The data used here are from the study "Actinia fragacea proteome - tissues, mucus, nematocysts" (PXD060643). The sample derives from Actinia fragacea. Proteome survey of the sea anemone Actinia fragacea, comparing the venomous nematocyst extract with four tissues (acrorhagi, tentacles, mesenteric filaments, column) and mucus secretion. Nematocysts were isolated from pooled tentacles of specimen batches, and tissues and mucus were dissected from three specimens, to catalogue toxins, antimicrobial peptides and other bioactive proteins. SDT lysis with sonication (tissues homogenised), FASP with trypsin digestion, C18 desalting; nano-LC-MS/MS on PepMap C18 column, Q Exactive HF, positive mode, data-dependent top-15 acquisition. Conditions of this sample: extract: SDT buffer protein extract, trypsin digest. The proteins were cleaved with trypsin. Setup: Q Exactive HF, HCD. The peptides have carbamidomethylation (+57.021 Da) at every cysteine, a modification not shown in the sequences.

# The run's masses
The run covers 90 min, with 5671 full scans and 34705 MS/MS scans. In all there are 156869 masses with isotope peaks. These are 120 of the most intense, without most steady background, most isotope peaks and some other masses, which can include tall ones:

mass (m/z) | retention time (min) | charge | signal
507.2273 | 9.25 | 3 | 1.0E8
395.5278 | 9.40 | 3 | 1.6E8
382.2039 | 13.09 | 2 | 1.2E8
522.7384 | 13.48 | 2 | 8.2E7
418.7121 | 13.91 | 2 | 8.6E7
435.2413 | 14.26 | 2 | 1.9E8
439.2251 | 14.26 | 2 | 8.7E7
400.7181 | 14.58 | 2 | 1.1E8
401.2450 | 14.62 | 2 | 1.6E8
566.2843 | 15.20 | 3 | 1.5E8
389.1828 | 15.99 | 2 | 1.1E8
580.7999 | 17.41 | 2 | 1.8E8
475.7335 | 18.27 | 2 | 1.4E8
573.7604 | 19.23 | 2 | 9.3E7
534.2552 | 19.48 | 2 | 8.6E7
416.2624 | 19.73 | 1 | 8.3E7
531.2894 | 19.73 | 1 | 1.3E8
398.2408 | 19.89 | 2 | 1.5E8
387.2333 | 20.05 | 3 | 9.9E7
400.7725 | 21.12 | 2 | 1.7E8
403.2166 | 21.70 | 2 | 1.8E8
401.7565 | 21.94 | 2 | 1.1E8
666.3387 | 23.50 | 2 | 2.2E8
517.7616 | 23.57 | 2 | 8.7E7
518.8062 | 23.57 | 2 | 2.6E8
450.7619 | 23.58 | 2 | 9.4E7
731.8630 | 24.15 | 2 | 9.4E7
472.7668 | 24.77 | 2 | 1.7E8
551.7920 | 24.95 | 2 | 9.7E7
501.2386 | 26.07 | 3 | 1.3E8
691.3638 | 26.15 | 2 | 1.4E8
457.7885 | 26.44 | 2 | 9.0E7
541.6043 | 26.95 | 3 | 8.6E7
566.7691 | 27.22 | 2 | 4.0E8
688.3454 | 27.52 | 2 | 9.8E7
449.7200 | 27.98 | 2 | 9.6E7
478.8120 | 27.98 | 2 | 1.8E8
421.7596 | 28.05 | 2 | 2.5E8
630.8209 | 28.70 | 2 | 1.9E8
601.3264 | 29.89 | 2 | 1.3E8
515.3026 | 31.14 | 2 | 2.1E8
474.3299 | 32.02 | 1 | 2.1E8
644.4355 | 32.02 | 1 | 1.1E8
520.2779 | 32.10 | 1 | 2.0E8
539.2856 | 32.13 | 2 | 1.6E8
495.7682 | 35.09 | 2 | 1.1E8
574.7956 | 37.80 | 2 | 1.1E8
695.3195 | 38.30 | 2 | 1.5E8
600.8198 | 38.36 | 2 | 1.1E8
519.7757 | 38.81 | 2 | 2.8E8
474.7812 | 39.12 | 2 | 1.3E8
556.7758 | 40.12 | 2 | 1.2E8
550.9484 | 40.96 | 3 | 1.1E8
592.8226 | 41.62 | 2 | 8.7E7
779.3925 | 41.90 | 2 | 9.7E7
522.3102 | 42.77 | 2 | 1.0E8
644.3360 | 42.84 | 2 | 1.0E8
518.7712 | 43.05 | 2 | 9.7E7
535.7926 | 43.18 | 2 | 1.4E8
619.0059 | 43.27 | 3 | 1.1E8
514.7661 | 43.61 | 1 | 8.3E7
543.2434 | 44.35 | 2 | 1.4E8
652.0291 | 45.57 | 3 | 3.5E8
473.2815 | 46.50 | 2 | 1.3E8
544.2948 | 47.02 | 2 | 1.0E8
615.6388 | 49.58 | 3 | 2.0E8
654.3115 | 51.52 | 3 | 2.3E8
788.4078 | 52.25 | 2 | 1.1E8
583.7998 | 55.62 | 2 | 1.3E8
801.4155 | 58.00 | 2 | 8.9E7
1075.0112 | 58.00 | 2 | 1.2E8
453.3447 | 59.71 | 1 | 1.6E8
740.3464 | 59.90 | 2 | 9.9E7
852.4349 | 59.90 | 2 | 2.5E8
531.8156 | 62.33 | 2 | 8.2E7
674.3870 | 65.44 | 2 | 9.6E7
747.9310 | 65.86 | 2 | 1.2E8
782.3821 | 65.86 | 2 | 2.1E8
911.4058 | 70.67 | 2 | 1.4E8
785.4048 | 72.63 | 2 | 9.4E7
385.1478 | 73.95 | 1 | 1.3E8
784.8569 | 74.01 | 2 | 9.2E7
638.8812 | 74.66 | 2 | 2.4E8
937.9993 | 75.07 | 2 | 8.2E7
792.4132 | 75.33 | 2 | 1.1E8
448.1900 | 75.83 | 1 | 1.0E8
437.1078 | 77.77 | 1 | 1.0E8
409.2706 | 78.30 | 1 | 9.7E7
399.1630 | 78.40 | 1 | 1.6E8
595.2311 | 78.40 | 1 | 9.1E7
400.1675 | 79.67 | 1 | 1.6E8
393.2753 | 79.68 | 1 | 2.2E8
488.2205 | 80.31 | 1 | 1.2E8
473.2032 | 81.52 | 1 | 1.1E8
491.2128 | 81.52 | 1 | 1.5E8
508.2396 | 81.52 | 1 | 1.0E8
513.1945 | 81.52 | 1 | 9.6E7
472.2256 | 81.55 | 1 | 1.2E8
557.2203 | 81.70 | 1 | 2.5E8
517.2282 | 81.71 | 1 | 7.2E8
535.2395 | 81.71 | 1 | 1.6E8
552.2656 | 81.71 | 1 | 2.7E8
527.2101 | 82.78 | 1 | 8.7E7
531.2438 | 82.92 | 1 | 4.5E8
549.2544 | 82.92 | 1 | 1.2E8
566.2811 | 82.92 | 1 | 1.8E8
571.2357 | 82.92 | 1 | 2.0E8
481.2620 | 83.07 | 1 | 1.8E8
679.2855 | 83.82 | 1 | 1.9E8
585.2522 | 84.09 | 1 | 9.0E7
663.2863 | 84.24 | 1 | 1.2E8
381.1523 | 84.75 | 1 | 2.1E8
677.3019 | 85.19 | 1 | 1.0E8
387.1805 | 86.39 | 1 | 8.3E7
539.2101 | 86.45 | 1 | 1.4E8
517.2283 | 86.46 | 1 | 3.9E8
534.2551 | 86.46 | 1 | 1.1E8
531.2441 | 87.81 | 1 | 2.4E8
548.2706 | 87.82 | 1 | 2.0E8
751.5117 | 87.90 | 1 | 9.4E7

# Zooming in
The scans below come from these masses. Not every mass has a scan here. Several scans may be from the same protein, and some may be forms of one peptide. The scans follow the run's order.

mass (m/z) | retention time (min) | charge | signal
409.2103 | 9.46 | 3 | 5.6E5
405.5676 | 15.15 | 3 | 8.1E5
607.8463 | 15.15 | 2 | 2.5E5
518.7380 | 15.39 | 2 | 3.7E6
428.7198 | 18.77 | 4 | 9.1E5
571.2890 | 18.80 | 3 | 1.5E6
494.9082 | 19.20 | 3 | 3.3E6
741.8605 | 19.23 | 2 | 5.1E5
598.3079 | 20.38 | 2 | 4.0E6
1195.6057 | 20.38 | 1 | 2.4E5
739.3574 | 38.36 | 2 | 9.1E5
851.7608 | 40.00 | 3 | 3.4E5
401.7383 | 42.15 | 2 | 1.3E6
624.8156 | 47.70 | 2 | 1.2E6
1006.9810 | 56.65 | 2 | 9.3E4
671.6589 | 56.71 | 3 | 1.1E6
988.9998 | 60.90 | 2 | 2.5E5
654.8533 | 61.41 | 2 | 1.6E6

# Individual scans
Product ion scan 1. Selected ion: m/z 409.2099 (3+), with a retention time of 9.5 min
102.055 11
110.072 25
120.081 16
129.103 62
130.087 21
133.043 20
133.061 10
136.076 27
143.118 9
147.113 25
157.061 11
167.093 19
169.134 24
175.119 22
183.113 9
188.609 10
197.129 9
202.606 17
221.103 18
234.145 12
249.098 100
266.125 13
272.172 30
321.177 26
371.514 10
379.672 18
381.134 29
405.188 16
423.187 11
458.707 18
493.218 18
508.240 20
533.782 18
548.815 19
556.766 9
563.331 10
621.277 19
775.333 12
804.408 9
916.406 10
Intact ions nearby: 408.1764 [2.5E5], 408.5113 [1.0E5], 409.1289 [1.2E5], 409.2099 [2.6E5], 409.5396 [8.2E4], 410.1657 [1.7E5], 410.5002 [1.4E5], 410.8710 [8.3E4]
Annotated peaks: 175.119 [y1 +R] | 493.218 [y4 +ACS] | 621.277 [y5 +Q] | 379.672 [y6 2+ +H] | 423.187 [y7 2+ +S] | 916.406 [y8 +A] | 458.707 [y8 2+] | 508.240 [y9 2+ +V] | 556.766 [y10 2+ +P] | 371.514 [y10 3+] | 110.072 [immonium H] | 133.043 [immonium C(cam)]
Likeliest peptide: LPVASHQACSR
Match confidence: 99%

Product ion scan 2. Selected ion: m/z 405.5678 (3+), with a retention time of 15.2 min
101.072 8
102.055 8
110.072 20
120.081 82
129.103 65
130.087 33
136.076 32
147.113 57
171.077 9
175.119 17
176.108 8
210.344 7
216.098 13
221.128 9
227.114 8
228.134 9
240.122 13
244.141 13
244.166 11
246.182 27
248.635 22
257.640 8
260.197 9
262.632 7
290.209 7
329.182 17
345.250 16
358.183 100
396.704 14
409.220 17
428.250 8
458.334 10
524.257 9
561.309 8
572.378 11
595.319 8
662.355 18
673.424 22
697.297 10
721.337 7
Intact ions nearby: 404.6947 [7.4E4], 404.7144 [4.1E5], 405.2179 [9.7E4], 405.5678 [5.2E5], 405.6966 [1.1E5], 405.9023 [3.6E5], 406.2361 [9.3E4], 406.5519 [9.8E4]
Annotated peaks: 147.113 [y1 +K] | 246.182 [y2 +V] | 345.250 [y3 +V] | 458.334 [y4 +L] | 572.378 [y5 +N] | 673.424 [y6 +T] | 244.141 [b2 +SR] | 358.183 [b3 +N] | 129.103 [y1-H2O] | 130.087 [y1-NH3] | 227.114 [b2-NH3] | 524.257 [b5-H2O] | 262.632 [b5-H2O 2+] | 216.098 [int. TN] | 228.134 [int. NL] | 329.182 [int. TNL] | 428.250 [int. TNLV]
Likeliest peptide: SRNPSTNLVVK
Match confidence: 99%

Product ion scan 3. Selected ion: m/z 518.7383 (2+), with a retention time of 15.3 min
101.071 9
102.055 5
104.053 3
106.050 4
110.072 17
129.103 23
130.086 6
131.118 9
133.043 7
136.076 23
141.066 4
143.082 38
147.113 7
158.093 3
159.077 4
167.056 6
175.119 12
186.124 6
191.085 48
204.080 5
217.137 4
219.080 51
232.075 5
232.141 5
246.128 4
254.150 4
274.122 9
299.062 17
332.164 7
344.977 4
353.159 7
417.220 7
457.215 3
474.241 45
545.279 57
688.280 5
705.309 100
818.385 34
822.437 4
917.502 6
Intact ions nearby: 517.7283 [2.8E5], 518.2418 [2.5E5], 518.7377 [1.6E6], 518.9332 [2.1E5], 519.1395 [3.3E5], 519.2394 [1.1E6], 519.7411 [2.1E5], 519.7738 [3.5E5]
Annotated peaks: 175.119 [y1 +R] | 232.141 [y2 +G] | 417.220 [y4 +GQ] | 474.241 [y5 +G] | 545.279 [y6 +A] | 705.309 [y7 +C] | 353.159 [y7 2+] | 219.080 [b2 +SM] | 332.164 [b3 +I] | 158.093 [y1-NH3] | 457.215 [y5-NH3] | 688.280 [y7-NH3] | 191.085 [a2] | 204.080 [int. CA-CO] | 232.075 [int. CA] | 246.128 [int. IC-CO] | 274.122 [int. IC] | 101.071 [immonium Q] | 104.053 [immonium M] | 133.043 [immonium C(cam)]
Likeliest peptide: SMICAGGQGR
Match confidence: 99%

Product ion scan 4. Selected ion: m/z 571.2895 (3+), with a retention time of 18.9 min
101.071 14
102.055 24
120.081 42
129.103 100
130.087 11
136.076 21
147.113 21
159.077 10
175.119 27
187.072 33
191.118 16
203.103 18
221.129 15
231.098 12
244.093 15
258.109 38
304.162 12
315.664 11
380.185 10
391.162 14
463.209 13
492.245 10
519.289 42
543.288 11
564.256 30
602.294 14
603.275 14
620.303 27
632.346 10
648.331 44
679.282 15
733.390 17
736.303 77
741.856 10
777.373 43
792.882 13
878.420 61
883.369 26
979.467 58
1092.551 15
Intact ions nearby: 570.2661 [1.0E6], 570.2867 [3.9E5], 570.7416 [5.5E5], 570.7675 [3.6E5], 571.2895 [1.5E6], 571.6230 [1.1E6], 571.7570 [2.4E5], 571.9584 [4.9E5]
Annotated peaks: 175.119 [y1 +R] | 304.162 [y2 +E] | 519.289 [y4 +SK] | 648.331 [y5 +E] | 777.373 [y6 +E] | 878.420 [y7 +T] | 979.467 [y8 +T] | 1092.551 [y9 +L] | 741.856 [y12 2+ +FDQ] | 492.245 [b4] | 620.303 [b5 +Q] | 733.390 [b6 +L] | 315.664 [y5-H2O 2+] | 380.185 [y6-H2O 2+] | 602.294 [b5-H2O] | 603.275 [b5-NH3] | 203.103 [int. TT] | 231.098 [int. TE] | 244.093 [int. DQ] | 391.162 [int. FDQ] | 101.071 [immonium Q] | 102.055 [immonium E] | 120.081 [immonium F]
Likeliest peptide: KTFDQLTTEESKER
Match confidence: 99%

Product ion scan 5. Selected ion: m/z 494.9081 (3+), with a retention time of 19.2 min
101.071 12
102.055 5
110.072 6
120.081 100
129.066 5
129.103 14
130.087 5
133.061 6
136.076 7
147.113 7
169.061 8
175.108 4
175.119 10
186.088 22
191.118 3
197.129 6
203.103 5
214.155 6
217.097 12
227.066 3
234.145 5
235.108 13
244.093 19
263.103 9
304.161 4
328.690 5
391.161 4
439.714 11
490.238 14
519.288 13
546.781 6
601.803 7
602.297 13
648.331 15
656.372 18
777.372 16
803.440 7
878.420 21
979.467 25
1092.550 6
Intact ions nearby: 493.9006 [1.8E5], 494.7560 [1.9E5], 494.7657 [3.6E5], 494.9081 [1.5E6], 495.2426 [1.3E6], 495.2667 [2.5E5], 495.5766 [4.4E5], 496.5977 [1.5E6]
Against scan 4, this peptide measures about 229.14 Da lighter. The peaks in common include that scan's y1, y2, y4, y5, y6, y7, y8 and y9. Moved by the same mass: that scan's b4 to 263.103 (b2 here), b5 to 391.161 (b3 here).
Annotated peaks: 175.119 [y1 +R] | 304.161 [y2 +E] | 519.288 [y4 +SK] | 648.331 [y5 +E] | 777.372 [y6 +E] | 878.420 [y7 +T] | 439.714 [y7 2+] | 979.467 [y8 +T] | 490.238 [y8 2+] | 1092.550 [y9 +L] | 546.781 [y9 2+] | 263.103 [b2 +FD] | 391.161 [b3 +Q] | 601.803 [y10-H2O 2+] | 602.297 [y10-NH3 2+] | 235.108 [a2] | 175.108 [int. TT-CO] | 203.103 [int. TT] | 244.093 [int. DQ] | 101.071 [immonium Q] | 102.055 [immonium E] | 120.081 [immonium F]
Likeliest peptide: FDQLTTEESKER
Match confidence: 99%

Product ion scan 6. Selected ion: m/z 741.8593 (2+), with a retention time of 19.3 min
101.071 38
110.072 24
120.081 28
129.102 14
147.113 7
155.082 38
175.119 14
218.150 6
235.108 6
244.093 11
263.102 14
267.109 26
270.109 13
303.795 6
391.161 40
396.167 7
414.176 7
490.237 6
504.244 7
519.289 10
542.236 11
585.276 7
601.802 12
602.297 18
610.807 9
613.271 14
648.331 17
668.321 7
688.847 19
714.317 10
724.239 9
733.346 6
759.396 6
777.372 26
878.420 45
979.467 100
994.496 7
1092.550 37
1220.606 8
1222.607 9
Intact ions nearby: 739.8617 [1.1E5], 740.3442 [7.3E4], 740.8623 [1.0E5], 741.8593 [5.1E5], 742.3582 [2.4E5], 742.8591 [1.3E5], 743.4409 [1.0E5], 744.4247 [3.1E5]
The same neutral mass as scan 5, at another charge and at about the same time. The peaks in common include that scan's y1, y4, y5, y6, y7, y8, y8 2+ and y9.
Annotated peaks: 175.119 [y1 +R] | 519.289 [y4 +SKE] | 648.331 [y5 +E] | 777.372 [y6 +E] | 878.420 [y7 +T] | 979.467 [y8 +T] | 490.237 [y8 2+] | 1092.550 [y9 +L] | 1220.606 [y10 +Q] | 610.807 [y10 2+] | 668.321 [y11 2+ +D] | 263.102 [b2 +FD] | 391.161 [b3 +Q] | 504.244 [b4 +L] | 601.802 [y10-H2O 2+] | 602.297 [y10-NH3 2+] | 235.108 [a2] | 733.346 [p-NH3 2+] | 244.093 [int. DQ] | 101.071 [immonium Q] | 120.081 [immonium F]
Likeliest peptide: FDQLTTEESKER
Match confidence: 99%

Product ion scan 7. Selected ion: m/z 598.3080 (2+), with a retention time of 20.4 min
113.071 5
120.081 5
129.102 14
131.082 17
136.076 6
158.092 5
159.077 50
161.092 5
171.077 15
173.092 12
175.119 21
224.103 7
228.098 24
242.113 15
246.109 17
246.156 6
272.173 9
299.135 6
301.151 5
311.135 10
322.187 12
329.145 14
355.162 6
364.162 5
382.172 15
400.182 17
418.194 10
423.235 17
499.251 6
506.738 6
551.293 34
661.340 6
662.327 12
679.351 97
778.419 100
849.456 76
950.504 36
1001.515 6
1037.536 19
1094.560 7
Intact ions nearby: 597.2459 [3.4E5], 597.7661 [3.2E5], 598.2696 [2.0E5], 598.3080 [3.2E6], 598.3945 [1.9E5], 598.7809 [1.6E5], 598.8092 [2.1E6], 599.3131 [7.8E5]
Annotated peaks: 175.119 [y1 +R] | 322.187 [y2 +F] | 423.235 [y3 +T] | 551.293 [y4 +Q] | 679.351 [y5 +Q] | 778.419 [y6 +V] | 849.456 [y7 +A] | 950.504 [y8 +T] | 1037.536 [y9 +S] | 1094.560 [y10 +G] | 159.077 [b2 +TG] | 246.109 [b3 +S] | 418.194 [b5 +TA] | 158.092 [y1-NH3] | 661.340 [y5-H2O] | 662.327 [y5-NH3] | 228.098 [b3-H2O] | 329.145 [b4-H2O] | 400.182 [b5-H2O] | 499.251 [b6-H2O] | 131.082 [a2] | 173.092 [int. TA] | 120.081 [immonium F]
Likeliest peptide: TGSTAVQQTFR
Match confidence: 99%

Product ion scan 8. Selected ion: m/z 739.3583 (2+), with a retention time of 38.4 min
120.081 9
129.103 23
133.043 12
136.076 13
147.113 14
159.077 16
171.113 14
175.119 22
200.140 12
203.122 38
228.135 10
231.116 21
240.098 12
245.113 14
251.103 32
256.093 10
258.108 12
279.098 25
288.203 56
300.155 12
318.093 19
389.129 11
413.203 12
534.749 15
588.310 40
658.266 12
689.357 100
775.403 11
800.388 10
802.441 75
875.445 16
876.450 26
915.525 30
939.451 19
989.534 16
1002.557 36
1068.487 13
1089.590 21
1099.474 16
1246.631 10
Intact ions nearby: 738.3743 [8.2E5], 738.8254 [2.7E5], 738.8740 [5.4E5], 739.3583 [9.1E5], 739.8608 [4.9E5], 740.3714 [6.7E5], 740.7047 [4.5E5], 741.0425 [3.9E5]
Annotated peaks: 175.119 [y1 +R] | 288.203 [y2 +I] | 588.310 [y5 +GQD] | 689.357 [y6 +T] | 802.441 [y7 +I] | 915.525 [y8 +L] | 1002.557 [y9 +S] | 1089.590 [y10 +S] | 159.077 [b2 +AS] | 389.129 [b4 +DD] | 256.093 [b3-H2O] | 658.266 [b7-H2O] | 318.093 [int. SDD]
Likeliest peptide: ASDDSSLITGQDIR
Match confidence: 99%

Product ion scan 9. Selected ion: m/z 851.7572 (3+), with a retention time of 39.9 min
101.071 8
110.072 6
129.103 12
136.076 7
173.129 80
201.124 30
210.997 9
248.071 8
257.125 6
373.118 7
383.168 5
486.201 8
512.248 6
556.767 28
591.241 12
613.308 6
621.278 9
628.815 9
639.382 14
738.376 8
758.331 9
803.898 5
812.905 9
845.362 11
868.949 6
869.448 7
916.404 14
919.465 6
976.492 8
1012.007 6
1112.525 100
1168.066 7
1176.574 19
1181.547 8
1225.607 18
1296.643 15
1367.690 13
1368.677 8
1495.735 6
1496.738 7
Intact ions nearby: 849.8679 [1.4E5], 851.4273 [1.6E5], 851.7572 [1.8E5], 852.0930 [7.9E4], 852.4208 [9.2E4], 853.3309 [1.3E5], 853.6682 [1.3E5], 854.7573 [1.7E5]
Annotated peaks: 621.278 [y5] | 758.331 [y6 +H] | 845.362 [y7 +S] | 916.404 [y8 +A] | 1112.525 [y10 +PV] | 556.767 [y10 2+] | 1225.607 [y11 +L] | 613.308 [y11 2+] | 1296.643 [y12 +A] | 1367.690 [y13 +A] | 1495.735 [y14 +Q] | 868.949 [y16 2+ +LQ] | 919.465 [y17 2+ +T] | 976.492 [y18 2+ +N] | 1012.007 [y19 2+ +A] | 1176.574 [y24 2+] | 201.124 [b2 +TV] | 803.898 [y15-NH3 2+] | 1168.066 [y24-NH3 2+] | 512.248 [b7-H2O] | 173.129 [a2] | 248.071 [int. CS] | 257.125 [int. QQ] | 101.071 [immonium Q] | 110.072 [immonium H] | 869.448 [y16 2+ M+1] | 1496.738 [y14 M+1]
Likeliest peptide: TVGGGSAANTLQQAALPVASHQACSR isolated at M+1
Match confidence: 80%
Other contenders: TVGGGSAADTLQQAALPVASHQACSR (5%)
Different peptides fit this precursor.

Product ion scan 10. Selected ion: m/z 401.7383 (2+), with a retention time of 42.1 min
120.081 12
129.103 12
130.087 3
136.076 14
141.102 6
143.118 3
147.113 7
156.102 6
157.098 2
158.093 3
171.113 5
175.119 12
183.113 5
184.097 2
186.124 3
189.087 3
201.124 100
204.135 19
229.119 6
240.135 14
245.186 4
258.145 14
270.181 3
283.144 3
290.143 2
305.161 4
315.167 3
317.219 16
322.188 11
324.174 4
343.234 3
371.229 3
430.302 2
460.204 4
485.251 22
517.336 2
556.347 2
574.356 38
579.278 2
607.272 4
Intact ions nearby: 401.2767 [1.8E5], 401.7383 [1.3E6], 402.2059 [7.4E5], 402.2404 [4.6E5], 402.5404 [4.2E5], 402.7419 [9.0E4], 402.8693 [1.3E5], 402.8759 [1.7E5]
Annotated peaks: 147.113 [y1 +K] | 204.135 [y2 +G] | 317.219 [y3 +I] | 430.302 [y4 +I] | 517.336 [y5 +S] | 574.356 [y6 +G] | 229.119 [b2 +DI] | 129.103 [y1-H2O] | 130.087 [y1-NH3] | 186.124 [y2-H2O] | 556.347 [y6-H2O] | 201.124 [a2] | 258.145 [a3] | 143.118 [int. IG-CO] | 171.113 [int. IG] | 371.229 [int. IGSI]
Likeliest peptide: DIGSIIGK
Match confidence: 99%

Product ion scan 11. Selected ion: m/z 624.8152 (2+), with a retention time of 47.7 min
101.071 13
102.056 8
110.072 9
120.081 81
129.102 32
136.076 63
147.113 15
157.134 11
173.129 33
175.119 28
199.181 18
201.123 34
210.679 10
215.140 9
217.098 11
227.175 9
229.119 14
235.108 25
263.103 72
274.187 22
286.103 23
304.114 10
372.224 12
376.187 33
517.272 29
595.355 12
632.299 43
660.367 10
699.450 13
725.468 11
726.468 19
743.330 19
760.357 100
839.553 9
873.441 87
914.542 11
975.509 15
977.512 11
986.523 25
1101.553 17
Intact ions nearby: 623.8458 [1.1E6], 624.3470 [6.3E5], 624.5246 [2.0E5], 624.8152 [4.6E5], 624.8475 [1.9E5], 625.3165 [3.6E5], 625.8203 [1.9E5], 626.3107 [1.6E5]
Annotated peaks: 175.119 [y1 +R] | 274.187 [y2 +V] | 517.272 [y4 +NE] | 632.299 [y5 +D] | 760.357 [y6 +Q] | 873.441 [y7 +L] | 986.523 [y8 +I] | 1101.553 [y9 +D] | 263.103 [b2 +FD] | 376.187 [b3 +I] | 743.330 [y6-NH3] | 235.108 [a2] | 199.181 [int. IL-CO] | 201.123 [int. DI-CO] | 227.175 [int. IL] | 229.119 [int. DI] | 101.071 [immonium Q] | 102.056 [immonium E] | 120.081 [immonium F]
Likeliest peptide: FDILQDNEVR
Match confidence: 99%

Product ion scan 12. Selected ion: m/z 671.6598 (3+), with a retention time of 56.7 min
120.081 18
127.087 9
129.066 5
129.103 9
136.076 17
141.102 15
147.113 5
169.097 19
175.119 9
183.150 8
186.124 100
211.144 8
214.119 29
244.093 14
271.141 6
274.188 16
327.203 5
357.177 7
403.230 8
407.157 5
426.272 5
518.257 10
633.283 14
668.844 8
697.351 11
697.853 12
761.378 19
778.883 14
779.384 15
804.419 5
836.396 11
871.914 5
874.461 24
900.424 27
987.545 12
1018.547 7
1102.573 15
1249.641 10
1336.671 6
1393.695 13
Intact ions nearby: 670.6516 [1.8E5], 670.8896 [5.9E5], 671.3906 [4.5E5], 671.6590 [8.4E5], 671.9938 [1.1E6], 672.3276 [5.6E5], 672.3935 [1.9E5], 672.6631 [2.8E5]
Annotated peaks: 175.119 [y1 +R] | 274.188 [y2 +V] | 403.230 [y3 +E] | 518.257 [y4 +D] | 633.283 [y5 +D] | 761.378 [y6 +K] | 874.461 [y7 +L] | 987.545 [y8 +I] | 1102.573 [y9 +D] | 1249.641 [y10 +F] | 1336.671 [y11 +S] | 668.844 [y11 2+] | 1393.695 [y12 +G] | 697.351 [y12 2+] | 778.883 [y13 2+ +Y] | 836.396 [y14 2+ +D] | 871.914 [y15 2+ +A] | 900.424 [y16 2+ +G] | 214.119 [b2 +NV] | 271.141 [b3 +G] | 186.124 [a2] | 129.066 [int. GA] | 244.093 [int. GAD] | 407.157 [int. GADY] | 120.081 [immonium F] | 136.076 [immonium Y] | 697.853 [y12 2+ M+1] | 779.384 [y13 2+ M+1]
Likeliest peptide: NVGADYGSFDILKDDEVR
Match confidence: 99%

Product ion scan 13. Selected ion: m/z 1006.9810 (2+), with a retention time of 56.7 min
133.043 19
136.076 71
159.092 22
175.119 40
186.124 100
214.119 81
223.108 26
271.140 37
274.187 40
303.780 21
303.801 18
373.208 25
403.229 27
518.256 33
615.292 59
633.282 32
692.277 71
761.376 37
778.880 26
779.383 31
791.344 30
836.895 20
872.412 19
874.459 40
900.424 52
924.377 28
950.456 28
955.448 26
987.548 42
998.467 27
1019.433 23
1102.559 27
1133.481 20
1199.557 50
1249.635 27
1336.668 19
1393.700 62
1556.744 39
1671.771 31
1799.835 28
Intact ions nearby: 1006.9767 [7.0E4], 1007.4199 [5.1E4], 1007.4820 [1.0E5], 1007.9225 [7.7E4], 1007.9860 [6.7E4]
The same neutral mass as scan 12, in a different charge state and at about the same time. The peaks in common include scan 12's y7, y8, y9, y10, y11, y12, y13 2+ and y16 2+.
Annotated peaks: 175.119 [y1 +R] | 274.187 [y2 +V] | 403.229 [y3 +E] | 518.256 [y4 +D] | 633.282 [y5 +D] | 761.376 [y6 +K] | 874.459 [y7 +L] | 987.548 [y8 +I] | 1102.559 [y9 +D] | 1249.635 [y10 +F] | 1336.668 [y11 +S] | 1393.700 [y12 +G] | 1556.744 [y13 +Y] | 778.880 [y13 2+] | 1671.771 [y14 +D] | 1799.835 [y16 +GA] | 900.424 [y16 2+] | 214.119 [b2 +NV] | 271.140 [b3 +G] | 186.124 [a2] | 998.467 [p-NH3 2+] | 136.076 [immonium Y] | 779.383 [y13 2+ M+1]
Likeliest peptide: NVGADYGSFDILKDDEVR
Match confidence: 99%

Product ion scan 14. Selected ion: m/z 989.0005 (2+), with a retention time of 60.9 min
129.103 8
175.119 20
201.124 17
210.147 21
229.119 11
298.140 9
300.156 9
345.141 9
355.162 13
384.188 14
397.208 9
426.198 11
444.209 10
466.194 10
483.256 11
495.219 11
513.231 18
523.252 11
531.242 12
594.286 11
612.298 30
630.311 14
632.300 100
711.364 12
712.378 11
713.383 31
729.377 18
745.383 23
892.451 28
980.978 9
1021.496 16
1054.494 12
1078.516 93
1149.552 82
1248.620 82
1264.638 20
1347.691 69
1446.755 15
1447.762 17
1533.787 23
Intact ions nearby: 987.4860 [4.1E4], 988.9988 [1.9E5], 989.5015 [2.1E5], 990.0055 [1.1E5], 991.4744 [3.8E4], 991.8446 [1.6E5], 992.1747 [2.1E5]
Annotated peaks: 175.119 [y1 +R] | 632.300 [y6] | 745.383 [y7 +L] | 892.451 [y8 +F] | 1021.496 [y9 +E] | 1078.516 [y10 +G] | 1149.552 [y11 +A] | 1248.620 [y12 +V] | 1347.691 [y13 +V] | 1446.755 [y14 +V] | 1533.787 [y15 +S] | 229.119 [b2 +EV] | 444.209 [b5 +SGA] | 531.242 [b6 +S] | 630.311 [b7 +V] | 729.377 [b8 +V] | 298.140 [b3-H2O] | 355.162 [b4-H2O] | 426.198 [b5-H2O] | 513.231 [b6-H2O] | 612.298 [b7-H2O] | 711.364 [b8-H2O] | 201.124 [a2] | 1447.762 [y14 M+1]
Likeliest peptide: EVSGASVVVAGEFLPGSSER
Match confidence: 99%

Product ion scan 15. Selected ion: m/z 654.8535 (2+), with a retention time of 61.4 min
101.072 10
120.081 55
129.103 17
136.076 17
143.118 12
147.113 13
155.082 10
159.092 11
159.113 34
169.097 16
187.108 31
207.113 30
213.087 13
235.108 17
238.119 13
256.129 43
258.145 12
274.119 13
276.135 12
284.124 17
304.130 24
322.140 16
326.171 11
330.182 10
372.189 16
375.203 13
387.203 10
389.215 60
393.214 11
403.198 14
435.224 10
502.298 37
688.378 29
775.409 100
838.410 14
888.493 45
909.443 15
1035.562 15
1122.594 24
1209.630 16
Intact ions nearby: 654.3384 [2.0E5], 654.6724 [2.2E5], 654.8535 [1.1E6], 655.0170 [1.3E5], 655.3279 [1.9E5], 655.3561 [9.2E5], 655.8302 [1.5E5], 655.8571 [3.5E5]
Annotated peaks: 147.113 [y1 +K] | 389.215 [y3 +NQ] | 502.298 [y4 +I] | 688.378 [y5 +W] | 775.409 [y6 +S] | 888.493 [y7 +I] | 1035.562 [y8 +F] | 1122.594 [y9 +S] | 1209.630 [y10 +S] | 187.108 [b2 +VS] | 129.103 [y1-H2O] | 258.145 [y2-NH3] | 372.189 [y3-NH3] | 169.097 [b2-H2O] | 256.129 [b3-H2O] | 403.198 [b4-H2O] | 159.113 [a2] | 207.113 [int. SF-CO] | 235.108 [int. SF] | 274.119 [int. SW] | 304.130 [int. SSF-H2O] | 322.140 [int. SSF] | 387.203 [int. ISW] | 435.224 [int. SSFI] | 101.072 [immonium Q] | 120.081 [immonium F] | 159.092 [immonium W]
Likeliest peptide: VSSFISWINQK
Match confidence: 99%

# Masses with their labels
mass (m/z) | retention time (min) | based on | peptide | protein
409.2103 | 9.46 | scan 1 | LPVASHQACSR | Uncharacterized protein LOC116307994 (A0A6P8JC88)
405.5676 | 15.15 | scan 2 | SRNPSTNLVVK | Poly(RC)-binding protein 3-like (A0A6P8HW35)
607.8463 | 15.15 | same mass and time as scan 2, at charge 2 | SRNPSTNLVVK | Poly(RC)-binding protein 3-like (A0A6P8HW35)
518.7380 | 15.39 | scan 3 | SMICAGGQGR | Uncharacterized protein LOC116307994 (A0A6P8JC88)
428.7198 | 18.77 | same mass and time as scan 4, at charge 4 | KTFDQLTTEESKER | Reticulocalbin-3 (A0A6P8HWS6)
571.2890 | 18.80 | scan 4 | KTFDQLTTEESKER | Reticulocalbin-3 (A0A6P8HWS6)
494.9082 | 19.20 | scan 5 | FDQLTTEESKER | Reticulocalbin-3 (A0A6P8HWS6)
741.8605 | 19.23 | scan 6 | FDQLTTEESKER | Reticulocalbin-3 (A0A6P8HWS6)
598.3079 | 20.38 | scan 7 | TGSTAVQQTFR | Uncharacterized protein LOC116307994 (A0A6P8JC88)
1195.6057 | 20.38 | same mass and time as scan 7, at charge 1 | TGSTAVQQTFR | Uncharacterized protein LOC116307994 (A0A6P8JC88)
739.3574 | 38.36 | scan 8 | ASDDSSLITGQDIR | Dehydrogenase/reductase SDR family member 6 (A0A6P8HG57)
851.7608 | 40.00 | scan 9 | TVGGGSAANTLQQAALPVASHQACSR isolated at M+1 (uncertain) | -
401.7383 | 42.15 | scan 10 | DIGSIIGK | Poly(RC)-binding protein 3-like (A0A6P8HW35)
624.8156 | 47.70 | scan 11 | FDILQDNEVR | Glutaredoxin-3-like (A0A6P8JCN5)
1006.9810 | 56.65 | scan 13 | NVGADYGSFDILKDDEVR | Glutaredoxin-3-like (A0A6P8JCN5)
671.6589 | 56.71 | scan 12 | NVGADYGSFDILKDDEVR | Glutaredoxin-3-like (A0A6P8JCN5)
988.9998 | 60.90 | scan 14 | EVSGASVVVAGEFLPGSSER | Poly(RC)-binding protein 3-like (A0A6P8HW35)
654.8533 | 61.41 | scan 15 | VSSFISWINQK | Uncharacterized protein LOC116307994 (A0A6P8JC88)

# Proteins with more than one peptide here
- Scans 1, 3, 7 and 15: 4 peptides of Uncharacterized protein LOC116307994 (LOC116307994, A0A6P8JC88, Actinia tenebrosa). These scans cover residues 401-411, 486-496, 508-517 and 560-570 of its 1254 residues.
- Scans 2, 10 and 14: 3 peptides of Poly(RC)-binding protein 3-like (LOC116296707, A0A6P8HW35, Actinia tenebrosa). These scans cover residues 104-114, 121-128 and 219-238 of its 436 residues.
- Scans 4, 5 and 6: 2 peptides of Reticulocalbin-3 (LOC116296008, A0A6P8HWS6, Actinia tenebrosa). These scans cover residues 62-75 of its 337 residues.
- Scans 11, 12 and 13: 2 peptides of Glutaredoxin-3-like (LOC116308978, A0A6P8JCN5, Actinia tenebrosa). These scans cover residues 183-200 and 295-304 of its 349 residues.